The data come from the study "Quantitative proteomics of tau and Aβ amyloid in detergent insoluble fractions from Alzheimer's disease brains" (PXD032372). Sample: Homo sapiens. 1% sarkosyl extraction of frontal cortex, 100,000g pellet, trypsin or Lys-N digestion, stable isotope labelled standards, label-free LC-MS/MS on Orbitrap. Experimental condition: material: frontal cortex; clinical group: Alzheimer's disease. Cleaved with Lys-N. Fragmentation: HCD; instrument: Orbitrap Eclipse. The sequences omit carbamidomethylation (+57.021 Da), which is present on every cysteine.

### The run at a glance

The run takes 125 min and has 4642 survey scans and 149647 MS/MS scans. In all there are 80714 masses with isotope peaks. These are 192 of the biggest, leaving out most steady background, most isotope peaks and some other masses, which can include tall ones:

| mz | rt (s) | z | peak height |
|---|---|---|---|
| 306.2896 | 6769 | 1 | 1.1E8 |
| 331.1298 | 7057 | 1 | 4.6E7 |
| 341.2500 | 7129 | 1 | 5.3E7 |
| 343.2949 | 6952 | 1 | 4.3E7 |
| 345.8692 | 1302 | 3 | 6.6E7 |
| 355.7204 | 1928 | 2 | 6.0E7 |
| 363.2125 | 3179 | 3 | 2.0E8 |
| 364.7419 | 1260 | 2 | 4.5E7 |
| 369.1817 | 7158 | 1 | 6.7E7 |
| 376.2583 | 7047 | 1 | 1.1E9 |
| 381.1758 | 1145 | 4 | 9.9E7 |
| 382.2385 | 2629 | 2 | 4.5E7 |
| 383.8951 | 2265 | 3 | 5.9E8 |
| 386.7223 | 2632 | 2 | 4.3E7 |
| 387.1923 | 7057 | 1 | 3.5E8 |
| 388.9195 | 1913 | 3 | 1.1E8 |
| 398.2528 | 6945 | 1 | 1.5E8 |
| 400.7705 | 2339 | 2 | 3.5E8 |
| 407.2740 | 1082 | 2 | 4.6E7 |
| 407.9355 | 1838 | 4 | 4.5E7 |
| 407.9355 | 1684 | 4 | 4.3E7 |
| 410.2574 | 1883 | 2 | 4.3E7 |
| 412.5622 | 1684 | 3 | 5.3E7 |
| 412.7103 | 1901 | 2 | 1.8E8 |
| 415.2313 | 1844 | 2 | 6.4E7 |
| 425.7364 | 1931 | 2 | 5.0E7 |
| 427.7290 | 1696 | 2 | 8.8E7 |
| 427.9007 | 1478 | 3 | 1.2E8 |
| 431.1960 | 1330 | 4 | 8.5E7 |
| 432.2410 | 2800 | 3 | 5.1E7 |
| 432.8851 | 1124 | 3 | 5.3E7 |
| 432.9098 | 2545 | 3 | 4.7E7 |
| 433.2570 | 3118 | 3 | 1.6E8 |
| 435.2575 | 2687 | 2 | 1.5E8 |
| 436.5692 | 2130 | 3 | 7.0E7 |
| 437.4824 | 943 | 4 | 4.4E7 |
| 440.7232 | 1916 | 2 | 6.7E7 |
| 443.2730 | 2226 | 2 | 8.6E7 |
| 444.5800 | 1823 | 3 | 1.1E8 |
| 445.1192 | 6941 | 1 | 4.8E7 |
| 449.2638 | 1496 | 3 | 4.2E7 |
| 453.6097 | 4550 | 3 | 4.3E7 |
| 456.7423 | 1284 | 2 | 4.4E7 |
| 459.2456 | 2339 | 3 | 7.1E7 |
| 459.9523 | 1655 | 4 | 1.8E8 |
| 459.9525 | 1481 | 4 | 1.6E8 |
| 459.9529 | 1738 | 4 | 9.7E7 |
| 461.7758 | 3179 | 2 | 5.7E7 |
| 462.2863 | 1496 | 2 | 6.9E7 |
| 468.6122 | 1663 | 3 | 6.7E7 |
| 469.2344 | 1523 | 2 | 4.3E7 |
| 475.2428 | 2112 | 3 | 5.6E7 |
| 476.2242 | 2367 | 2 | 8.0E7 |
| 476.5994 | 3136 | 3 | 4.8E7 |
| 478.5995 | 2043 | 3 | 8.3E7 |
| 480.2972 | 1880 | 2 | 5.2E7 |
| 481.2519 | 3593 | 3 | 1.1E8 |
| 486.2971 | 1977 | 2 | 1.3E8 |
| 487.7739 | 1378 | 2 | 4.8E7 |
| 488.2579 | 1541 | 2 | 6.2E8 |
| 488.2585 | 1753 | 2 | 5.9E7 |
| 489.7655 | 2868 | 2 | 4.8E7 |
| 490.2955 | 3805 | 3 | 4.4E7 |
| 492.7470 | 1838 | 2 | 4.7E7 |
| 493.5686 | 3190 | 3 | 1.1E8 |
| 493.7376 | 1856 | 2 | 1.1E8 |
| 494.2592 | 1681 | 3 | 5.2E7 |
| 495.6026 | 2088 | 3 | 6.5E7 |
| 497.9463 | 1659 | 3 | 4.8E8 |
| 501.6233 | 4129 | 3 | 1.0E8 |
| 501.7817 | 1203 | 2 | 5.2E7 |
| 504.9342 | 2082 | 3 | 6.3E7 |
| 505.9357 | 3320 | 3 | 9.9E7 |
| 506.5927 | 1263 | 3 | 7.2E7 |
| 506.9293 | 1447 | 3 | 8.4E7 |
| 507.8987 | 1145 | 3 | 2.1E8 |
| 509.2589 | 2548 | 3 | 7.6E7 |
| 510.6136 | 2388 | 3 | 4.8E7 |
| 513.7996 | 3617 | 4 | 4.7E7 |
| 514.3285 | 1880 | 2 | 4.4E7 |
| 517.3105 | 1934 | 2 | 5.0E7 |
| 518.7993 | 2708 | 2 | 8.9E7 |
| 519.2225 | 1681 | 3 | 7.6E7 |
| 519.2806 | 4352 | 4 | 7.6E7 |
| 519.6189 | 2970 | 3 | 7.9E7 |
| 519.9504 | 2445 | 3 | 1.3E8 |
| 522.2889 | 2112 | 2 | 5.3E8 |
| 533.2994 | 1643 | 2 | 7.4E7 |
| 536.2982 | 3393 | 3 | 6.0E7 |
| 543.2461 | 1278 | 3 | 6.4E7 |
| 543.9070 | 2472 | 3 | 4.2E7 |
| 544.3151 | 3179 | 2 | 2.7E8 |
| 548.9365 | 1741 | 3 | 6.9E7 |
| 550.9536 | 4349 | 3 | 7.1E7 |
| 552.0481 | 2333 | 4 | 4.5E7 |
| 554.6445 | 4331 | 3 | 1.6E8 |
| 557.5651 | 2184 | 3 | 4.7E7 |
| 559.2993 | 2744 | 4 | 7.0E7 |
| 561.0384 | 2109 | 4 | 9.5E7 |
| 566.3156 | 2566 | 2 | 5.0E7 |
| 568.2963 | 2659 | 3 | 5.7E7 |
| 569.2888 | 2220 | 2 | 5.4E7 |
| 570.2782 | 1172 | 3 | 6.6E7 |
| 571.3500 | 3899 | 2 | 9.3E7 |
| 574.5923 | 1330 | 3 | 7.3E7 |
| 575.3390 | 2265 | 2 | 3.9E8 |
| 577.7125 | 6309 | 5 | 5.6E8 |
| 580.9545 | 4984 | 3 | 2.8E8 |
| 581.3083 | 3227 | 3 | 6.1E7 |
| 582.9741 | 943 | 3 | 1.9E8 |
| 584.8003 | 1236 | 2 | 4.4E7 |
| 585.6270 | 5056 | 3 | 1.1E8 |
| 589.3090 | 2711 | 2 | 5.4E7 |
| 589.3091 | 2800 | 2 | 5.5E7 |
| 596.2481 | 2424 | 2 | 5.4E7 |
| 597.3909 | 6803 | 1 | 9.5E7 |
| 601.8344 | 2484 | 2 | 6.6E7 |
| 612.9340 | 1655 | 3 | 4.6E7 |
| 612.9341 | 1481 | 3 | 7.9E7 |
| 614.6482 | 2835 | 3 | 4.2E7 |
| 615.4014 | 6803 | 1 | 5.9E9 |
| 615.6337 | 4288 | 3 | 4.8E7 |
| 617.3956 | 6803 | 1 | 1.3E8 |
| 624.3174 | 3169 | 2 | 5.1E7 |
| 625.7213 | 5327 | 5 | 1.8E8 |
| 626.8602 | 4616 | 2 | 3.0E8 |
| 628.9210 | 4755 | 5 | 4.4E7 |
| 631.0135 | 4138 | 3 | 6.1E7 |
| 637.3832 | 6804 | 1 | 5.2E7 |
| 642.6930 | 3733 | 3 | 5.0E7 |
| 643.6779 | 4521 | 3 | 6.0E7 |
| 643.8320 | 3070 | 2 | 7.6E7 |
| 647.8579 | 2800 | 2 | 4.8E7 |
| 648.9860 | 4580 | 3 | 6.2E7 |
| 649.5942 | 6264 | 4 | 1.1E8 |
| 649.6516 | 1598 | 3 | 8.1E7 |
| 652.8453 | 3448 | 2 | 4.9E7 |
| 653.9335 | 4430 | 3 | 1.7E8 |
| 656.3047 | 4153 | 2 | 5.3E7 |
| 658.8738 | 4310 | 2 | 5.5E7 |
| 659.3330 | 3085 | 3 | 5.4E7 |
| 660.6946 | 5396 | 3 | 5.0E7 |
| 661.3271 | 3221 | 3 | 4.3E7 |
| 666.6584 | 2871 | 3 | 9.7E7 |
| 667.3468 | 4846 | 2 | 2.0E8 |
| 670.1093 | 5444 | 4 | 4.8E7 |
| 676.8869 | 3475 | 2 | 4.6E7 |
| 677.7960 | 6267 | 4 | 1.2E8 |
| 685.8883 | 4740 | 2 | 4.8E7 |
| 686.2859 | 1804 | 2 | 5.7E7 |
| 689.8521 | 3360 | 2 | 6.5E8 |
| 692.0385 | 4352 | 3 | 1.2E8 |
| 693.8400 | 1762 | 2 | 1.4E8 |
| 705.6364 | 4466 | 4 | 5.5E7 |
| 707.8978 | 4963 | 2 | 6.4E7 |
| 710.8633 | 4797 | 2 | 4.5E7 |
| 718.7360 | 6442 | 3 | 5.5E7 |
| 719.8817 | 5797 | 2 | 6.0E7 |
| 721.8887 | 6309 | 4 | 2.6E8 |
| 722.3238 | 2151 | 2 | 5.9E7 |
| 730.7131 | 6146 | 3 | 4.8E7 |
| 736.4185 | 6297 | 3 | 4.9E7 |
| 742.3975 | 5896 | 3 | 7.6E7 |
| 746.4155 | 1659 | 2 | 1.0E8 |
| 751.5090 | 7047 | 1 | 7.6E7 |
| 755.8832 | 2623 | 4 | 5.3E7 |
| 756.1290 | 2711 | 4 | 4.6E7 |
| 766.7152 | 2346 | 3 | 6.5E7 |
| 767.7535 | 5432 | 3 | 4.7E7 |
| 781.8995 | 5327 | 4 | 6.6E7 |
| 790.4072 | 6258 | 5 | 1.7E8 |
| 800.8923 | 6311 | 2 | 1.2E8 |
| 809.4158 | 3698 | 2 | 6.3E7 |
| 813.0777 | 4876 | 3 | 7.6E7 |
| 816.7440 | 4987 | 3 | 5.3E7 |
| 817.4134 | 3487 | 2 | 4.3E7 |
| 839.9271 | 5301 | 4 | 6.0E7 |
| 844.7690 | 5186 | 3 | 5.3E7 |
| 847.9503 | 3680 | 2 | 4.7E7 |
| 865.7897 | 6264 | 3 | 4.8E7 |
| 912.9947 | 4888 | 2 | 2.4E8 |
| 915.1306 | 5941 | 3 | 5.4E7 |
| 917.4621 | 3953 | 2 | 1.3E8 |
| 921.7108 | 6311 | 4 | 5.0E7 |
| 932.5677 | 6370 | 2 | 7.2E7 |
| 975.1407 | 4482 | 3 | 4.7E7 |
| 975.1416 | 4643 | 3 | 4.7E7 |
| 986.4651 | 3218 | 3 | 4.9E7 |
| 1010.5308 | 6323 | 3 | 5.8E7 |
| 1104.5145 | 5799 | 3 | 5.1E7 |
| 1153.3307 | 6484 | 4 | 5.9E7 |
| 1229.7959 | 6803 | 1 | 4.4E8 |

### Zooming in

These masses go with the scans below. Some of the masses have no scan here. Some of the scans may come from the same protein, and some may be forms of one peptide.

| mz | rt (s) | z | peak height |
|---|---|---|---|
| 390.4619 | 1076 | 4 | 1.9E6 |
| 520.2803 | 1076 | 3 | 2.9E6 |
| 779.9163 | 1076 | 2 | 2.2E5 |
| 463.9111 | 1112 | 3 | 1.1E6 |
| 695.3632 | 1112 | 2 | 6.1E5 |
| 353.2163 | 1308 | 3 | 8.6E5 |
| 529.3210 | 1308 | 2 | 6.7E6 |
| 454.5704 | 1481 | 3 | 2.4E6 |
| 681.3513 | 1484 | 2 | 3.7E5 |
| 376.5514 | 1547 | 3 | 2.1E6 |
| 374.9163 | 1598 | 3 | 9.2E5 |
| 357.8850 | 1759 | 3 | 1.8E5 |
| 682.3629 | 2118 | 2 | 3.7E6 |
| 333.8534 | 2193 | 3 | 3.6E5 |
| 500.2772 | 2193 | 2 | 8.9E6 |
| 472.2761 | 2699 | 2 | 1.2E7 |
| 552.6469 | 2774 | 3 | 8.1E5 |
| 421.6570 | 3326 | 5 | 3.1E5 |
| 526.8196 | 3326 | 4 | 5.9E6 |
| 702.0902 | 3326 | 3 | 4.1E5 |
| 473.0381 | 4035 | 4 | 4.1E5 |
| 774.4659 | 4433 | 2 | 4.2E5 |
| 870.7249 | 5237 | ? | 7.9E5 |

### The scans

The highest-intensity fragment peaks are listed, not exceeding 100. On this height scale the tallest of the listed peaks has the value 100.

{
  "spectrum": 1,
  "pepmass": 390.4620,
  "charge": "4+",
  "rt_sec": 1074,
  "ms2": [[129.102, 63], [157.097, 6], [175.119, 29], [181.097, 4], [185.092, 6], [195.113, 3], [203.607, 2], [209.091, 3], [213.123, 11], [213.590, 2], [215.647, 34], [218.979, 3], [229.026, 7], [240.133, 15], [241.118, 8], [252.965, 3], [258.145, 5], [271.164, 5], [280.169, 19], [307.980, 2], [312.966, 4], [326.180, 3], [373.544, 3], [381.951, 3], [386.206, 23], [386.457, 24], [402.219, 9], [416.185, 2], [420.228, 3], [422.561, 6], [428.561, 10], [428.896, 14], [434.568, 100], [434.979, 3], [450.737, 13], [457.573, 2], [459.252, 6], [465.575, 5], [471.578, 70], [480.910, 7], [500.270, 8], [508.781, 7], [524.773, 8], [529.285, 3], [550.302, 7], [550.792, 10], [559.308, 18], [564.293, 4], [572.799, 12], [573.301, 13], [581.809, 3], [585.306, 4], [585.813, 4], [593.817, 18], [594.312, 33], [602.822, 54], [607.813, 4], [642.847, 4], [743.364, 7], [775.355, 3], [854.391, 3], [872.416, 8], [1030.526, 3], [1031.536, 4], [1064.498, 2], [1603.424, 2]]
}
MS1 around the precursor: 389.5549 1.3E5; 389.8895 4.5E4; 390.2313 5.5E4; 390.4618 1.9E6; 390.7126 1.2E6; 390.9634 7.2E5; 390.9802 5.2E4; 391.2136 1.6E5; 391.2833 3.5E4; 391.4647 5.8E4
Putative peptide: KEPSTVSRDEVRR
Conf.: confident
Interpreted peaks: y1+ at 175.119, y3++ at 215.647, y4++ at 280.169, y7++ at 459.252, y8++ at 508.781, y9++ at 559.308, y10++ at 602.822, y10+++ at 402.219, y11+++ at 434.568, y11++++ at 326.180, b2+ at 258.145, y4-H2O++ at 271.164, y7-NH3++ at 450.737, y8-NH3++ at 500.270, y9-H2O++ at 550.302, y9-NH3++ at 550.792, y10-H2O++ at 593.817, y10-NH3++ at 594.312, b2-H2O+ at 240.133, b2-NH3+ at 241.118, precursor-NH3++++ at 386.206, int. PS-CO at 157.097, int. PS at 185.092, precursor-NH3++++ isotope at 386.457

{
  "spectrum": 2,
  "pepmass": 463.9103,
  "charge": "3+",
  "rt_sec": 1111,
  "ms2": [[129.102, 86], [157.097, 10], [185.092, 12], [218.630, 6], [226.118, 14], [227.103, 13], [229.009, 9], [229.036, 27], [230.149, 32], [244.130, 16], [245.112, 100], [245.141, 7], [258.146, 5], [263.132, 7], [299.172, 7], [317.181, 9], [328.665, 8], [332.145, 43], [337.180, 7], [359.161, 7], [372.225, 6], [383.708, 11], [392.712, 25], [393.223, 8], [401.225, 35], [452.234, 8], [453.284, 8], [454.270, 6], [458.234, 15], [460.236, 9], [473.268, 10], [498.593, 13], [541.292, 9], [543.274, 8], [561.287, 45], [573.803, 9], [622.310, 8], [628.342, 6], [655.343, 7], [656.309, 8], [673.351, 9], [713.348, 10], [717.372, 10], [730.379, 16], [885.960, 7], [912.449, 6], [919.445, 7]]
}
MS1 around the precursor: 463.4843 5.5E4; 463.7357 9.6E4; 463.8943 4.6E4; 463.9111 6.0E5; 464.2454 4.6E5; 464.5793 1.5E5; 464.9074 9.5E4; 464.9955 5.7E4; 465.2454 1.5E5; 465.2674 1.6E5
Putative peptide: KDKVSDGVTKSPE
Conf.: confident
Interpreted peaks: y2+ at 245.112, y3+ at 332.145, y4+ at 460.236, y5+ at 561.287, y7+ at 717.372, y9+ at 919.445, y11++ at 573.803, b2+ at 244.130, b3+ at 372.225, b6+ at 673.351, b6++ at 337.180, b7+ at 730.379, y5-H2O+ at 543.274, y12-H2O++ at 622.310, b2-H2O+ at 226.118, b2-NH3+ at 227.103, b4-H2O+ at 453.284, b4-NH3+ at 454.270, b5-NH3+ at 541.292, b6-H2O+ at 655.343, b6-NH3++ at 328.665, b7-NH3+ at 713.348, precursor-NH3+++ at 458.234, int. GV-CO at 129.102, int. GV at 157.097, int. SP at 185.092, int. TK at 230.149, int. GVT at 258.146, int. TKS-H2O at 299.172, int. TKS at 317.181

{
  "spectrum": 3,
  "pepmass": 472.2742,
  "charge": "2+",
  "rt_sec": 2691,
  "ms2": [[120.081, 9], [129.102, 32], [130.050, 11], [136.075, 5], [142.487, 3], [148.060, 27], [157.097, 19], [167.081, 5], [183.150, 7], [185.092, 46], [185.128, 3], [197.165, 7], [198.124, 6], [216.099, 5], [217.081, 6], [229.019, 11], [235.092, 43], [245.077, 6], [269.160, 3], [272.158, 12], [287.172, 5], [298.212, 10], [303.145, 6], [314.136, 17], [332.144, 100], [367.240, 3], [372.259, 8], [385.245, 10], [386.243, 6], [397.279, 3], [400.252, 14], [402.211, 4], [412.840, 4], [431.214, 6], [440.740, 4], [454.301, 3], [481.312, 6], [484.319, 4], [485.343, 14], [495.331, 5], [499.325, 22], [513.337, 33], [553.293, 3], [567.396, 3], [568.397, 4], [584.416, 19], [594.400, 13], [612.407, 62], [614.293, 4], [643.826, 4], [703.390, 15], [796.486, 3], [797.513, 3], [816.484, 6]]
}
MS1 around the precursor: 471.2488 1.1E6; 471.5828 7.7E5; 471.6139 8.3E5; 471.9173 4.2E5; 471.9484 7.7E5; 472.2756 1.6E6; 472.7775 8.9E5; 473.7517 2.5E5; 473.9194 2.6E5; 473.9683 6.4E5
Putative peptide: KSAILVPSE
Conf.: confident
Interpreted peaks: y1+ at 148.060, y2+ at 235.092, y3+ at 332.144, y4+ at 431.214, b3+ at 287.172, b4+ at 400.252, b5+ at 513.337, b6+ at 612.407, b8+ at 796.486, y1-H2O+ at 130.050, y2-H2O+ at 217.081, y3-H2O+ at 314.136, b2-H2O+ at 198.124, b3-H2O+ at 269.160, b5-H2O+ at 495.331, b6-H2O+ at 594.400, a4+ at 372.259, a5+ at 485.343, a6+ at 584.416, int. PS-CO at 157.097, int. PS-H2O at 167.081, int. PS at 185.092, int. AI at 185.128, int. SAI at 272.158, int. AIL at 298.212, int. SAIL at 385.245, int. AILV at 397.279

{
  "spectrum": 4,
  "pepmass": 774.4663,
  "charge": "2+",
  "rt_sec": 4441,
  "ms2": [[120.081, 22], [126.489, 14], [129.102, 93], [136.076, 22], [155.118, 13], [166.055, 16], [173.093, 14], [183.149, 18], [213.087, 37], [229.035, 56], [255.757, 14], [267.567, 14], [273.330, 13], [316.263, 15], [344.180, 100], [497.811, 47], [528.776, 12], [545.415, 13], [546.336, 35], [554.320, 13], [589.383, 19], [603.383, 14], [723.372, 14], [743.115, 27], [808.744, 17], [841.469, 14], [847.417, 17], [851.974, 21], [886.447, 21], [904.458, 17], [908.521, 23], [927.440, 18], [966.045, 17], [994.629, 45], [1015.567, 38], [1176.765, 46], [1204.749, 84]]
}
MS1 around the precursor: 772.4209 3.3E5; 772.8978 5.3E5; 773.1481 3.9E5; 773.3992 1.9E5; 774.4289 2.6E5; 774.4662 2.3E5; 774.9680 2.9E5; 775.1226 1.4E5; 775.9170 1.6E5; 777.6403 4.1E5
Putative peptide: KQLRLINQPLPDL
Conf.: fairly confident
Interpreted peaks: y3+ at 344.180, y5+ at 554.320, b8++ at 497.811, b9++ at 546.336, b10+ at 1204.749

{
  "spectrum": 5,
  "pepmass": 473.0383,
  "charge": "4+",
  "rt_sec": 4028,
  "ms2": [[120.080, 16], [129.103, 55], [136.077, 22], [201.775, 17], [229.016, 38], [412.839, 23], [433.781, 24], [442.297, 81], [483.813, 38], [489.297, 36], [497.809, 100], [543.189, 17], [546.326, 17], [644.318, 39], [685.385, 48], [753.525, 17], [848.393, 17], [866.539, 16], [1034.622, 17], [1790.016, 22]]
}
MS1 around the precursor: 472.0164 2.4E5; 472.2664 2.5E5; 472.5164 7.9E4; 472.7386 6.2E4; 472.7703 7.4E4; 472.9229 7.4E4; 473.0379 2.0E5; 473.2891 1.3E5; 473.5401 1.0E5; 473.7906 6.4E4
Putative peptide: KQLRLINQPLPDLKNV
Conf.: tentative
Interpreted peaks: y6+ at 685.385, b7++ at 433.781, b8++ at 497.809, b2-H2O++ at 120.080, b8-NH3++ at 489.297

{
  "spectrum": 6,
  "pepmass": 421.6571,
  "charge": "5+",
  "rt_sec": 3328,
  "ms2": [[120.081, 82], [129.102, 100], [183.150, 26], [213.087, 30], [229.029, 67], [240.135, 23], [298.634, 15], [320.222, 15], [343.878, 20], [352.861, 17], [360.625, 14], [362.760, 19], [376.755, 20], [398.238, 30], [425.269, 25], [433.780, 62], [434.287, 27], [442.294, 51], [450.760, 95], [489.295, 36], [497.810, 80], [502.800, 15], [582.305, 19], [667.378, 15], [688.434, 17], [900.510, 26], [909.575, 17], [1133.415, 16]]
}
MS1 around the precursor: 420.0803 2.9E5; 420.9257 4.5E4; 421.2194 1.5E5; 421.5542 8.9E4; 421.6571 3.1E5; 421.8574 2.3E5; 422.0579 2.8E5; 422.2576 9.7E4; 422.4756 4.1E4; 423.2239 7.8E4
Putative peptide: KQLRLINQPLPDLKNVKS
Conf.: fairly confident
Interpreted peaks: y6+ at 688.434, y8+ at 900.510, y8++ at 450.760, b5++ at 320.222, b6++ at 376.755, b7++ at 433.780, b8++ at 497.810, b2-NH3+ at 240.135, b2-H2O++ at 120.081, b7-NH3++ at 425.269, b8-NH3++ at 489.295, int. PD at 213.087, int. PDLKNV at 667.378

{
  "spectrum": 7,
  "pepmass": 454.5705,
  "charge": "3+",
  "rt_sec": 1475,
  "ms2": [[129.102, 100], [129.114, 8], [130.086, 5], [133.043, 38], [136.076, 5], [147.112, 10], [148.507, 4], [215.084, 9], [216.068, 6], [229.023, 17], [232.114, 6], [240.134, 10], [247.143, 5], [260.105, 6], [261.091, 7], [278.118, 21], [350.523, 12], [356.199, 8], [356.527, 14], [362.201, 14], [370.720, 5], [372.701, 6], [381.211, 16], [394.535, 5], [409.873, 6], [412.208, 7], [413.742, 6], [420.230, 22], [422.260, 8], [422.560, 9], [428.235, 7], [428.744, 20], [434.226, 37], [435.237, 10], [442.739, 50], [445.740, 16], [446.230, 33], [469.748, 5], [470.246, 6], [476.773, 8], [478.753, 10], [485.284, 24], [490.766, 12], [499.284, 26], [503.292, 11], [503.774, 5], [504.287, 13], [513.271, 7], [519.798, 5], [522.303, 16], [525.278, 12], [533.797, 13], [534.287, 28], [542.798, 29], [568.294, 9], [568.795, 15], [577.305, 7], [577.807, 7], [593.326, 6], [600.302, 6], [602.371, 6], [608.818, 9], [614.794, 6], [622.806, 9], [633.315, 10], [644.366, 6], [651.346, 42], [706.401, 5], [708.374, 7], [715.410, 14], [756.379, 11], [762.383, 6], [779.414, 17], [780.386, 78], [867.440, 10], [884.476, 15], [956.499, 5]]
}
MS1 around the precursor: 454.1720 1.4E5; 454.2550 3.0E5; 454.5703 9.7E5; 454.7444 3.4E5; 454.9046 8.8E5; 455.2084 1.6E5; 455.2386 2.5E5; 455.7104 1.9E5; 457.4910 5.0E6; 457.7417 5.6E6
Putative peptide: KYTRPTHLSCV
Conf.: fairly confident
Interpreted peaks: y2+ at 278.118, b7+ at 884.476, b7++ at 442.739, b8++ at 499.284, b9++ at 542.798, b10++ at 622.806, y2-H2O+ at 260.105, b7-NH3+ at 867.440, b7-NH3++ at 434.226, b8-NH3++ at 490.766, b9-H2O++ at 533.797, b9-NH3++ at 534.287, imm(R) at 129.114, imm(C(cam)) at 133.043, imm(Y) at 136.076

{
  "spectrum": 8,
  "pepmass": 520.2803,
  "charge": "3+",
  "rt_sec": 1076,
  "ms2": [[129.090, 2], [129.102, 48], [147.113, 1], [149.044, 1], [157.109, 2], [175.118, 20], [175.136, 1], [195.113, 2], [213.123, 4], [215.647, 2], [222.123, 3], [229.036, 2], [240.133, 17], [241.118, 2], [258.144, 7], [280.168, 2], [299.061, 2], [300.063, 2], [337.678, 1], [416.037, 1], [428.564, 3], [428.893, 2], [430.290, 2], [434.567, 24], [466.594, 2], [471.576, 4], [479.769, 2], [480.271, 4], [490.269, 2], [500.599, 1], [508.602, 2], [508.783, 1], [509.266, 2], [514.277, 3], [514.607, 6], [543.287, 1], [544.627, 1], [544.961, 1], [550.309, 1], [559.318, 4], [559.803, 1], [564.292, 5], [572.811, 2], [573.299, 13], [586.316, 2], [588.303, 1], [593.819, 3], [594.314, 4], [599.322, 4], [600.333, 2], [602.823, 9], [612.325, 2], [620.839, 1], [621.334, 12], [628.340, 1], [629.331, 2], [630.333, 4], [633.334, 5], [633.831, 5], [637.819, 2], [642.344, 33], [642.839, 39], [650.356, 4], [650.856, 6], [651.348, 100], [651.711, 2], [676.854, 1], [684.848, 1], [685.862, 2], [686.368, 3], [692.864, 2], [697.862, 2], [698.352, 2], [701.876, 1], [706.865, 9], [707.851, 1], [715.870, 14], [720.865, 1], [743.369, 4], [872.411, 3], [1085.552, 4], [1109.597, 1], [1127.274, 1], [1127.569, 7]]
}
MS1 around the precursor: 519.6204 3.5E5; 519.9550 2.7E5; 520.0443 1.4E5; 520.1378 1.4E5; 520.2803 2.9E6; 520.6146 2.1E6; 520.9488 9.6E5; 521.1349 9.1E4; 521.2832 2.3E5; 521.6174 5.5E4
Same neutral mass as scan 1, in a different charge state and at about the same time. Recurring here: that scan's b2+, y1+, y3++, y4++, y8++, y10++ and y11+++.
Putative peptide: KEPSTVSRDEVRR
Conf.: confident
Interpreted peaks: y1+ at 175.118, y3+ at 430.290, y3++ at 215.647, y4++ at 280.168, y8++ at 508.783, y10++ at 602.823, y11++ at 651.348, y11+++ at 434.567, y12++ at 715.870, b2+ at 258.144, b6+ at 642.344, b12++ at 692.864, y1-H2O+ at 157.109, y10-H2O++ at 593.819, y10-NH3++ at 594.314, y11-NH3++ at 642.839, y12-H2O++ at 706.865, b2-H2O+ at 240.133, b2-NH3+ at 241.118, precursor-H2O+++ at 514.277, precursor-NH3+++ at 514.607, int. PSTVSR at 628.340

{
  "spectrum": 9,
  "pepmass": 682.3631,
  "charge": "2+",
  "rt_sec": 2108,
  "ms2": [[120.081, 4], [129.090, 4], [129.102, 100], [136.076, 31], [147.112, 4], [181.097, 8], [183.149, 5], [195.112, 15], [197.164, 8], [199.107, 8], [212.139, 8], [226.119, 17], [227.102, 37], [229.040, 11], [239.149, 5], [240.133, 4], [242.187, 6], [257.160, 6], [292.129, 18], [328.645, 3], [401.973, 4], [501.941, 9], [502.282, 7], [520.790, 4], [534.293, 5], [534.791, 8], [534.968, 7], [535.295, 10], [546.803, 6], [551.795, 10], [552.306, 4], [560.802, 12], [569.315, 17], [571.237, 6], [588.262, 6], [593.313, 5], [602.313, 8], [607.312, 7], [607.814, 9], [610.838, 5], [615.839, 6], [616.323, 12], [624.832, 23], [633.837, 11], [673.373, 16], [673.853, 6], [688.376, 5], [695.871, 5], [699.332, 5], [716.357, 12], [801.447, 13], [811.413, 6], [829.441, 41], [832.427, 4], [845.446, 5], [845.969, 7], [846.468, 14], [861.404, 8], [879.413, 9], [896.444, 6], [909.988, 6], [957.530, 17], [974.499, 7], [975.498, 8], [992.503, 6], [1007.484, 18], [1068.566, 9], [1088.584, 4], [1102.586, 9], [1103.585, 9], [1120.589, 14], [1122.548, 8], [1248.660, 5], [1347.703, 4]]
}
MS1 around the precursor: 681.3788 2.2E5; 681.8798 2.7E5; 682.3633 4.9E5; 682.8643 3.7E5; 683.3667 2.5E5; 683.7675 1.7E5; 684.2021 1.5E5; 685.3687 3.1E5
Putative peptide: KIGSTDNIKYQP
Conf.: confident
Interpreted peaks: y4+ at 535.295, y10+ at 1122.548, b2+ at 242.187, b6+ at 602.313, b7+ at 716.357, b8+ at 829.441, b9+ at 957.530, b10+ at 1120.589, b10++ at 560.802, b11+ at 1248.660, b11++ at 624.832, y2-H2O+ at 226.119, y2-NH3+ at 227.102, b7-NH3+ at 699.332, b10-H2O+ at 1102.586, b10-NH3+ at 1103.585, b10-H2O++ at 551.795, b11-H2O++ at 615.839, b11-NH3++ at 616.323, a8+ at 801.447, precursor-NH3++ at 673.853, imm(Y) at 136.076

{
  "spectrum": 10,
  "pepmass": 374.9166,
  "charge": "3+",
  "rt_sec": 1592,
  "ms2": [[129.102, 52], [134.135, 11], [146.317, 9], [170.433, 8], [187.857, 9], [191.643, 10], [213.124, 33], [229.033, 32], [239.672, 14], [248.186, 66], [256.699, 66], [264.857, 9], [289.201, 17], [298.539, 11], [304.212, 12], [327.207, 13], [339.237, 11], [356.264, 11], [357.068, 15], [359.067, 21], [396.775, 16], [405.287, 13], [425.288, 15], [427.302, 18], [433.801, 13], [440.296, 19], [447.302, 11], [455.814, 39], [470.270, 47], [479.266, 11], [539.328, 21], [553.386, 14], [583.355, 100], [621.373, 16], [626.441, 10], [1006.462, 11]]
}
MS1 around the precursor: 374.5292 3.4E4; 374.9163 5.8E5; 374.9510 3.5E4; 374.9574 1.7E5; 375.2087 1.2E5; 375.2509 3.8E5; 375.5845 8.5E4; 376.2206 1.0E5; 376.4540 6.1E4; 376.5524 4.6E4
Putative peptide: KKVAIIRTPP
Conf.: confident
Interpreted peaks: y2+ at 213.124, y4+ at 470.270, y5+ at 583.355, b2++ at 129.102, b3+ at 356.264, b4+ at 427.302, b7++ at 405.287, b8++ at 455.814, b3-NH3+ at 339.237, b7-NH3++ at 396.775, b8-NH3++ at 447.302

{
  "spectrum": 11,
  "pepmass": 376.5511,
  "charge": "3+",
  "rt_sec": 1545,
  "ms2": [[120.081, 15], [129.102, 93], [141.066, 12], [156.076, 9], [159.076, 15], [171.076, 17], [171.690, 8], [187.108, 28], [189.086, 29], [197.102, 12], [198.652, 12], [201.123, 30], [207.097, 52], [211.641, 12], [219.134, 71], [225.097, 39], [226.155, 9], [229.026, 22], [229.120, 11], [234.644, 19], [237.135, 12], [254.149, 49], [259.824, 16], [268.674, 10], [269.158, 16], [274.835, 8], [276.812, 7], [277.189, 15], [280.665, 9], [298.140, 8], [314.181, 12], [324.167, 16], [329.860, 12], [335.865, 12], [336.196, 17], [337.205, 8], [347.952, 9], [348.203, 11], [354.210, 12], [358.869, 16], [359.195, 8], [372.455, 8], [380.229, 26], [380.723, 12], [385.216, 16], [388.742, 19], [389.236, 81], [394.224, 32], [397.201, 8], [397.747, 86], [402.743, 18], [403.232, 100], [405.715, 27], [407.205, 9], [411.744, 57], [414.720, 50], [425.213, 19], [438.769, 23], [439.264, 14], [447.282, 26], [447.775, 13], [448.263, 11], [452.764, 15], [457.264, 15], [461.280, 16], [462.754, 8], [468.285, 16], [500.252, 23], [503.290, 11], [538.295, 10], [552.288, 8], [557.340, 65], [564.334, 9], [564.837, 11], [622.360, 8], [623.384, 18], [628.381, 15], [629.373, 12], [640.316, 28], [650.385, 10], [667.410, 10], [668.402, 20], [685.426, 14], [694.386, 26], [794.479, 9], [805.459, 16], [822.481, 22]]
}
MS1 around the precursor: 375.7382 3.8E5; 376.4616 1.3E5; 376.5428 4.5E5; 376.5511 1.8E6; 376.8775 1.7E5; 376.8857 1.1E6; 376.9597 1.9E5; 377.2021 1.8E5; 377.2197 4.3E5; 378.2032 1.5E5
Putative peptide: KKIDLSHVTS
Conf.: tentative
Interpreted peaks: y2+ at 207.097, b2++ at 129.102, b6+ at 685.426, b7+ at 822.481, b7++ at 411.744, b8++ at 461.280, y2-H2O+ at 189.086, y4-H2O+ at 425.213, b4-NH3+ at 468.285, b4-NH3++ at 234.644, b6-H2O+ at 667.410, b6-NH3+ at 668.402, b7-NH3+ at 805.459, b7-H2O++ at 402.743, b7-NH3++ at 403.232, b8-NH3++ at 452.764, b9-NH3++ at 503.290, int. SHV at 324.167

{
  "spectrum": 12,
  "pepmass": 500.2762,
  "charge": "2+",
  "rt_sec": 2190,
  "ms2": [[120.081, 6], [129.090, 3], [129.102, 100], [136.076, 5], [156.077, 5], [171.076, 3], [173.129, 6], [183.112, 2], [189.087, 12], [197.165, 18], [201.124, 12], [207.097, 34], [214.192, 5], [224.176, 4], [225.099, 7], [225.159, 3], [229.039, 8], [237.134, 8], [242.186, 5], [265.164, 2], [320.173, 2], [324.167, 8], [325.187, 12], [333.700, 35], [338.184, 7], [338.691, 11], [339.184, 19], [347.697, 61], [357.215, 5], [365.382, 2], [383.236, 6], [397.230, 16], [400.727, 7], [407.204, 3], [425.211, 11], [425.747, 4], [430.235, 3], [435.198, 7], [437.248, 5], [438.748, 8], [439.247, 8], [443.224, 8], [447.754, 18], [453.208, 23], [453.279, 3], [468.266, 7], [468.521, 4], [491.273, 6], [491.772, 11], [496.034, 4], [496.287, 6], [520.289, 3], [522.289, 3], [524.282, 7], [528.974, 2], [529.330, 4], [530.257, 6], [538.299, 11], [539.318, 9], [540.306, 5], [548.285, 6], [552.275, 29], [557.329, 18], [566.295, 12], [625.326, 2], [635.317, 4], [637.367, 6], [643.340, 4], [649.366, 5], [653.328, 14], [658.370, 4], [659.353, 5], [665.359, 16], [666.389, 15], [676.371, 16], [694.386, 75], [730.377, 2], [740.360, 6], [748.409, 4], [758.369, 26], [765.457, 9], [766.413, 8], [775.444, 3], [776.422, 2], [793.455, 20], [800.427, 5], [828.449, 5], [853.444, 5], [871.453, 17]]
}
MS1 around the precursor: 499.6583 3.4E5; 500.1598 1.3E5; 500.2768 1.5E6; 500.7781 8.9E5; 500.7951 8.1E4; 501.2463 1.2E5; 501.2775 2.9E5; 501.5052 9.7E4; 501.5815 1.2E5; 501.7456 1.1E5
Putative peptide: KIDLSHVTS
Conf.: confident
Interpreted peaks: y2+ at 207.097, y4+ at 443.224, y5+ at 530.257, y6+ at 643.340, y7+ at 758.369, y8+ at 871.453, b2+ at 242.186, b3+ at 357.215, b5+ at 557.329, b6+ at 694.386, b6++ at 347.697, b7+ at 793.455, b7++ at 397.230, b8++ at 447.754, y2-H2O+ at 189.087, y4-H2O+ at 425.211, y6-H2O+ at 625.326, y7-H2O+ at 740.360, y8-H2O+ at 853.444, b2-H2O+ at 224.176, b2-NH3+ at 225.159, b5-H2O+ at 539.318, b5-NH3+ at 540.306, b6-H2O+ at 676.371, b6-H2O++ at 338.691, b6-NH3++ at 339.184, b7-H2O+ at 775.444, b7-NH3+ at 776.422, b8-H2O++ at 438.748, b8-NH3++ at 439.247, a2+ at 214.192, a5+ at 529.330, a6+ at 666.389, a7+ at 765.457, precursor-H2O++ at 491.273, int. LS-CO at 173.129, int. LS-H2O at 183.112, int. LS at 201.124, int. SH at 225.099, int. HV at 237.134, int. LSH-H2O at 320.173, int. SHV at 324.167, int. LSH at 338.184, int. LSHV at 437.248, int. DLSH at 453.208

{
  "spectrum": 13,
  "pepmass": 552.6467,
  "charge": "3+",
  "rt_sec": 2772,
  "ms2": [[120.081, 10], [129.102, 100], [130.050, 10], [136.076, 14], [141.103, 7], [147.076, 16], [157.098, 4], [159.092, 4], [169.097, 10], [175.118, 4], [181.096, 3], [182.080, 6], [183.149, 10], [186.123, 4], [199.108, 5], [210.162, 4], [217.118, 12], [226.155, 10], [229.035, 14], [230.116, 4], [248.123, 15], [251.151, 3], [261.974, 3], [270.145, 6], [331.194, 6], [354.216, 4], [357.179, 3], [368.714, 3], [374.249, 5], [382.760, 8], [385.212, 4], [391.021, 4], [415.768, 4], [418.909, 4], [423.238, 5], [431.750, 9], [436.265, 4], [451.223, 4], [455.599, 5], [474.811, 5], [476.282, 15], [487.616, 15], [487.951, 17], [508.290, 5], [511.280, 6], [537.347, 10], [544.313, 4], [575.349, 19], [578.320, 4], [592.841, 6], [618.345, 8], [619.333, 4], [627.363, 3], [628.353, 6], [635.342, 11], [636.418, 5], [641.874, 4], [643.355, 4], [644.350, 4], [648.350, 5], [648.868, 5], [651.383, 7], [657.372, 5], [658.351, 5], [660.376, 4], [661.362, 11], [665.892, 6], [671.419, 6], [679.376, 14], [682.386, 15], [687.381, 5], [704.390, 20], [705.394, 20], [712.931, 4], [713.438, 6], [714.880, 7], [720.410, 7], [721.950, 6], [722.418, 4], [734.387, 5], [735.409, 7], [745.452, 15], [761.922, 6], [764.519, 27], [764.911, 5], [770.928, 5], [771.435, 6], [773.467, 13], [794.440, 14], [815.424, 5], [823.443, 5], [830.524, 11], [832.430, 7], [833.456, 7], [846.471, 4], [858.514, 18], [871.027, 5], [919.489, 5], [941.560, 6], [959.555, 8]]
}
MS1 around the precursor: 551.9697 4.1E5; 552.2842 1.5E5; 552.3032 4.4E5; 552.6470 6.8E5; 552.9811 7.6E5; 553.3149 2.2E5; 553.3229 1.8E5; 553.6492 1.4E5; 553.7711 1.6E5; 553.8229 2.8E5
Putative peptide: KVAIIRT(+79.97)PPKSPATP
Conf.: tentative
Interpreted peaks: y2+ at 217.118, y4+ at 385.212, y8+ at 794.440, y12++ at 679.376, y13++ at 714.880, b7++ at 431.750, b8+ at 959.555, b10++ at 592.841, b13++ at 720.410, b14++ at 770.928, y2-H2O+ at 199.108, y3-H2O+ at 270.145, y13-H3PO4++ at 665.892, b2-H2O+ at 210.162, b3-H2O++ at 141.103, b7-H3PO4+ at 764.519, b7-H3PO4++ at 382.760, b7-NH3++ at 423.238, b11-H2O++ at 627.363, b13-H3PO4++ at 671.419, b14-H3PO4++ at 721.950, b14-H2O++ at 761.922, int. SPAT at 357.179, b14++ isotope at 771.435

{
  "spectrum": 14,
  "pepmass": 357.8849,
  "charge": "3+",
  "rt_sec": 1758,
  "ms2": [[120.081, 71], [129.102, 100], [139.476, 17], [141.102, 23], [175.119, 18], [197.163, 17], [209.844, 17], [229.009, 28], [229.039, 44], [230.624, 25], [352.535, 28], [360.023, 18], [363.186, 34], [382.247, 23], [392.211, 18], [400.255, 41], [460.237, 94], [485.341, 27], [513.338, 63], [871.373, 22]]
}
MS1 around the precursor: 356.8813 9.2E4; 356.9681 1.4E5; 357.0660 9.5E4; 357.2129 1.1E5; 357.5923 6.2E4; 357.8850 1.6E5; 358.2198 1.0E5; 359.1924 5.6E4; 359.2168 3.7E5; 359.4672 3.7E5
Compared with scan 3, this peptide measures about 128.10 Da heavier. The peaks in common include scan 3's b4+ and b5+. Shifted by that mass: scan 3's y2+ to 363.186 (y3+ here), y3+ to 460.237 (y4+ here).
Putative peptide: KSAILVPSEK
Conf.: fairly confident
Interpreted peaks: y3+ at 363.186, y4+ at 460.237, y4++ at 230.624, b4+ at 400.255, b5+ at 513.338, y1-H2O+ at 129.102, b4-H2O+ at 382.247, a5+ at 485.341

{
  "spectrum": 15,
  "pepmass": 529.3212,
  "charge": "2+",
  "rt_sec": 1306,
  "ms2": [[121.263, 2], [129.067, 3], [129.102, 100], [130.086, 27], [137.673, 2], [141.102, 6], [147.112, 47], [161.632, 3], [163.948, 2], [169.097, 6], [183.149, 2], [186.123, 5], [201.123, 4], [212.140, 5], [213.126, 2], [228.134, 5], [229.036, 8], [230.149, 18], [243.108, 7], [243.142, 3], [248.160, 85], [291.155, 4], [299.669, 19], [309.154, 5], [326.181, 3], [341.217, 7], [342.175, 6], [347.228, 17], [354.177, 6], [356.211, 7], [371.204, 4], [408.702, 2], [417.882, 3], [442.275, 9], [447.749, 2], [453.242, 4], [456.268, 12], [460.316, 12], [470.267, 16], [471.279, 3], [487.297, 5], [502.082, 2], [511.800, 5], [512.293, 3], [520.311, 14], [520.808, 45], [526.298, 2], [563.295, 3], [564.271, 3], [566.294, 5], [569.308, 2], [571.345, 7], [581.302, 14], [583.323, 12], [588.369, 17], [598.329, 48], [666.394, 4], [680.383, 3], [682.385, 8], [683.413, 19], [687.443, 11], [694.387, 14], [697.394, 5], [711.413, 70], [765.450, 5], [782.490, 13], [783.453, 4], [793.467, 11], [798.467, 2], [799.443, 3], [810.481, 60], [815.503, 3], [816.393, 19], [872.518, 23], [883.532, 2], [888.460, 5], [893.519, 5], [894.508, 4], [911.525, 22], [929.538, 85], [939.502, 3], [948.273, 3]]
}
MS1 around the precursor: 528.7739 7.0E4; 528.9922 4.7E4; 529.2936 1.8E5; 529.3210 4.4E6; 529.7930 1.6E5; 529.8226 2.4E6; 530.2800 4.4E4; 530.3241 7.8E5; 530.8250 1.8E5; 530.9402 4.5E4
Putative peptide: KGGQVQIVTK
Conf.: confident
Interpreted peaks: y1+ at 147.112, y2+ at 248.160, y3+ at 347.228, y4+ at 460.316, y5+ at 588.369, y6+ at 687.443, y7+ at 815.503, y8+ at 872.518, y9+ at 929.538, b2+ at 186.123, b3+ at 243.142, b4+ at 371.204, b5+ at 470.267, b6+ at 598.329, b6++ at 299.669, b7+ at 711.413, b7++ at 356.211, b8+ at 810.481, b9+ at 911.525, b9++ at 456.268, y1-H2O+ at 129.102, y1-NH3+ at 130.086, y2-H2O+ at 230.149, y5-NH3+ at 571.345, y7-NH3+ at 798.467, b2-NH3+ at 169.097, b4-NH3+ at 354.177, b5-NH3+ at 453.242, b6-NH3+ at 581.302, b6-NH3++ at 291.155, b7-NH3+ at 694.387, b9-H2O+ at 893.519, b9-NH3+ at 894.508, a5+ at 442.275, a8+ at 782.490, a9+ at 883.532, precursor-H2O++ at 520.311, precursor-NH3++ at 520.808, int. VT at 201.123, int. QV at 228.134, int. GGQ at 243.108, int. VQI at 341.217, int. GGQV at 342.175

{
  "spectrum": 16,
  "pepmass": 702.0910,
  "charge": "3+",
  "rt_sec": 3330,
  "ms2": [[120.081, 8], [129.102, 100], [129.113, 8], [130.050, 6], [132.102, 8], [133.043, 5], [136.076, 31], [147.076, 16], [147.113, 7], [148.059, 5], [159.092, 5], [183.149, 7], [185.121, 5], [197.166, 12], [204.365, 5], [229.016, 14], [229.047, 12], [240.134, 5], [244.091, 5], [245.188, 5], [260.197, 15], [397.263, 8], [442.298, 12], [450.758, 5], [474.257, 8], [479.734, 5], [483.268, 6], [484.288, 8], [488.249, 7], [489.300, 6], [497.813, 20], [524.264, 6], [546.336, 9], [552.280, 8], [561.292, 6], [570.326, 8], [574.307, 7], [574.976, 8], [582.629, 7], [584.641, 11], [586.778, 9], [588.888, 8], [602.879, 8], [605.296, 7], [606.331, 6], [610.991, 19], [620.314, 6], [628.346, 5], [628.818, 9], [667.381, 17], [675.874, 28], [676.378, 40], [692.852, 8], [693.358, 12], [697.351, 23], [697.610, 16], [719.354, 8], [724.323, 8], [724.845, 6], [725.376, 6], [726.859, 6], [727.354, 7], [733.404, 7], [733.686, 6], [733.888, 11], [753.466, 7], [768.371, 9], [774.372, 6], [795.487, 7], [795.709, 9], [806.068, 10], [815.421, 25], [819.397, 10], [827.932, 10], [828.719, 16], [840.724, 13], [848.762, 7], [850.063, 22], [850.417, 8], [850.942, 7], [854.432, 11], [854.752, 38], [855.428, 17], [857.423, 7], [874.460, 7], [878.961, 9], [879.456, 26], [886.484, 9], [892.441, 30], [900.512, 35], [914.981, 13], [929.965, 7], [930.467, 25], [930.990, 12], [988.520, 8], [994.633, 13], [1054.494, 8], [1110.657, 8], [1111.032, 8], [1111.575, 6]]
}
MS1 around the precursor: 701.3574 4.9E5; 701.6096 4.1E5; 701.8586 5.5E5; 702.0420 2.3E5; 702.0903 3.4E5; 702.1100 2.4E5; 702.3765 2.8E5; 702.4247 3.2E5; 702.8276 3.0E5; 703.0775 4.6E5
Same neutral mass as scan 6, at another charge and at about the same time. The peaks in common include that scan's b8++, y8+ and y8++.
Putative peptide: KQLRLINQPLPDLKNVKS
Conf.: tentative
Interpreted peaks: y8+ at 900.512, y8++ at 450.758, y10+ at 1110.657, b8+ at 994.633, b8++ at 497.813, b9++ at 546.336, b10++ at 602.879, b2-NH3+ at 240.134, b2-H2O++ at 120.081, b8-NH3++ at 489.300, imm(R) at 129.113

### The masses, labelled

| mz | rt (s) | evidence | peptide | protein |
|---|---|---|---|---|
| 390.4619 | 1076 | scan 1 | KEPSTVSRDEVRR | MAP2 |
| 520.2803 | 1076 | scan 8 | KEPSTVSRDEVRR | MAP2 |
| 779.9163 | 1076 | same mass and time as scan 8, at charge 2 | KEPSTVSRDEVRR | MAP2 |
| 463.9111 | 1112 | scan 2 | KDKVSDGVTKSPE | MAP2 |
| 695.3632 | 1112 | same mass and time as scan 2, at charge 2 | KDKVSDGVTKSPE | MAP2 |
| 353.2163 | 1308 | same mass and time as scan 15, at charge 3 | KGGQVQIVTK | MAP2 |
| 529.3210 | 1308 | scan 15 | KGGQVQIVTK | MAP2 |
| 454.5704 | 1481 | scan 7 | KYTRPTHLSCV | MAP2 |
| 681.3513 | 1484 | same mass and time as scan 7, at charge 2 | KYTRPTHLSCV | MAP2 |
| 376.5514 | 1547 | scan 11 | KKIDLSHVTS (uncertain) | MAP2, if the peptide is right |
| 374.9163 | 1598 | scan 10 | KKVAIIRTPP | MAP2 |
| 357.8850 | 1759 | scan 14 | KSAILVPSEK | MAP2 |
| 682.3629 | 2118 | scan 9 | KIGSTDNIKYQP | MAP2 |
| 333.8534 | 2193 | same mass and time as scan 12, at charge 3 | KIDLSHVTS | MAP2 |
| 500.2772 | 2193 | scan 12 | KIDLSHVTS | MAP2 |
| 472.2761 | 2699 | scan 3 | KSAILVPSE | MAP2 |
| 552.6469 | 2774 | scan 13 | KVAIIRT(+79.97)PPKSPATP (uncertain) | MAP2, if the peptide is right |
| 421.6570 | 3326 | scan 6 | KQLRLINQPLPDLKNVKS | MAP2 |
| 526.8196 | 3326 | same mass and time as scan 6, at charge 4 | KQLRLINQPLPDLKNVKS | MAP2 |
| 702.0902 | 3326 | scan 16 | KQLRLINQPLPDLKNVKS (uncertain) | MAP2, if the peptide is right |
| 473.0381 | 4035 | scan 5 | KQLRLINQPLPDLKNV (uncertain) | MAP2, if the peptide is right |
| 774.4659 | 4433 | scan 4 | KQLRLINQPLPDL | MAP2 |
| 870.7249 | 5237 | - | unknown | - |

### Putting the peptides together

- Scans 1, 2, 3, 4, 6, 7, 8, 9, 10, 12, 14 and 15: 11 peptides of Microtubule-associated protein 2 (MAP2, P11137). These scans cover residues 1448-1460, 1492-1502, 1524-1536, 1633-1651 and 1658-1706 of its 1827 residues. Scans 5, 11, 13 and 16 may belong here too.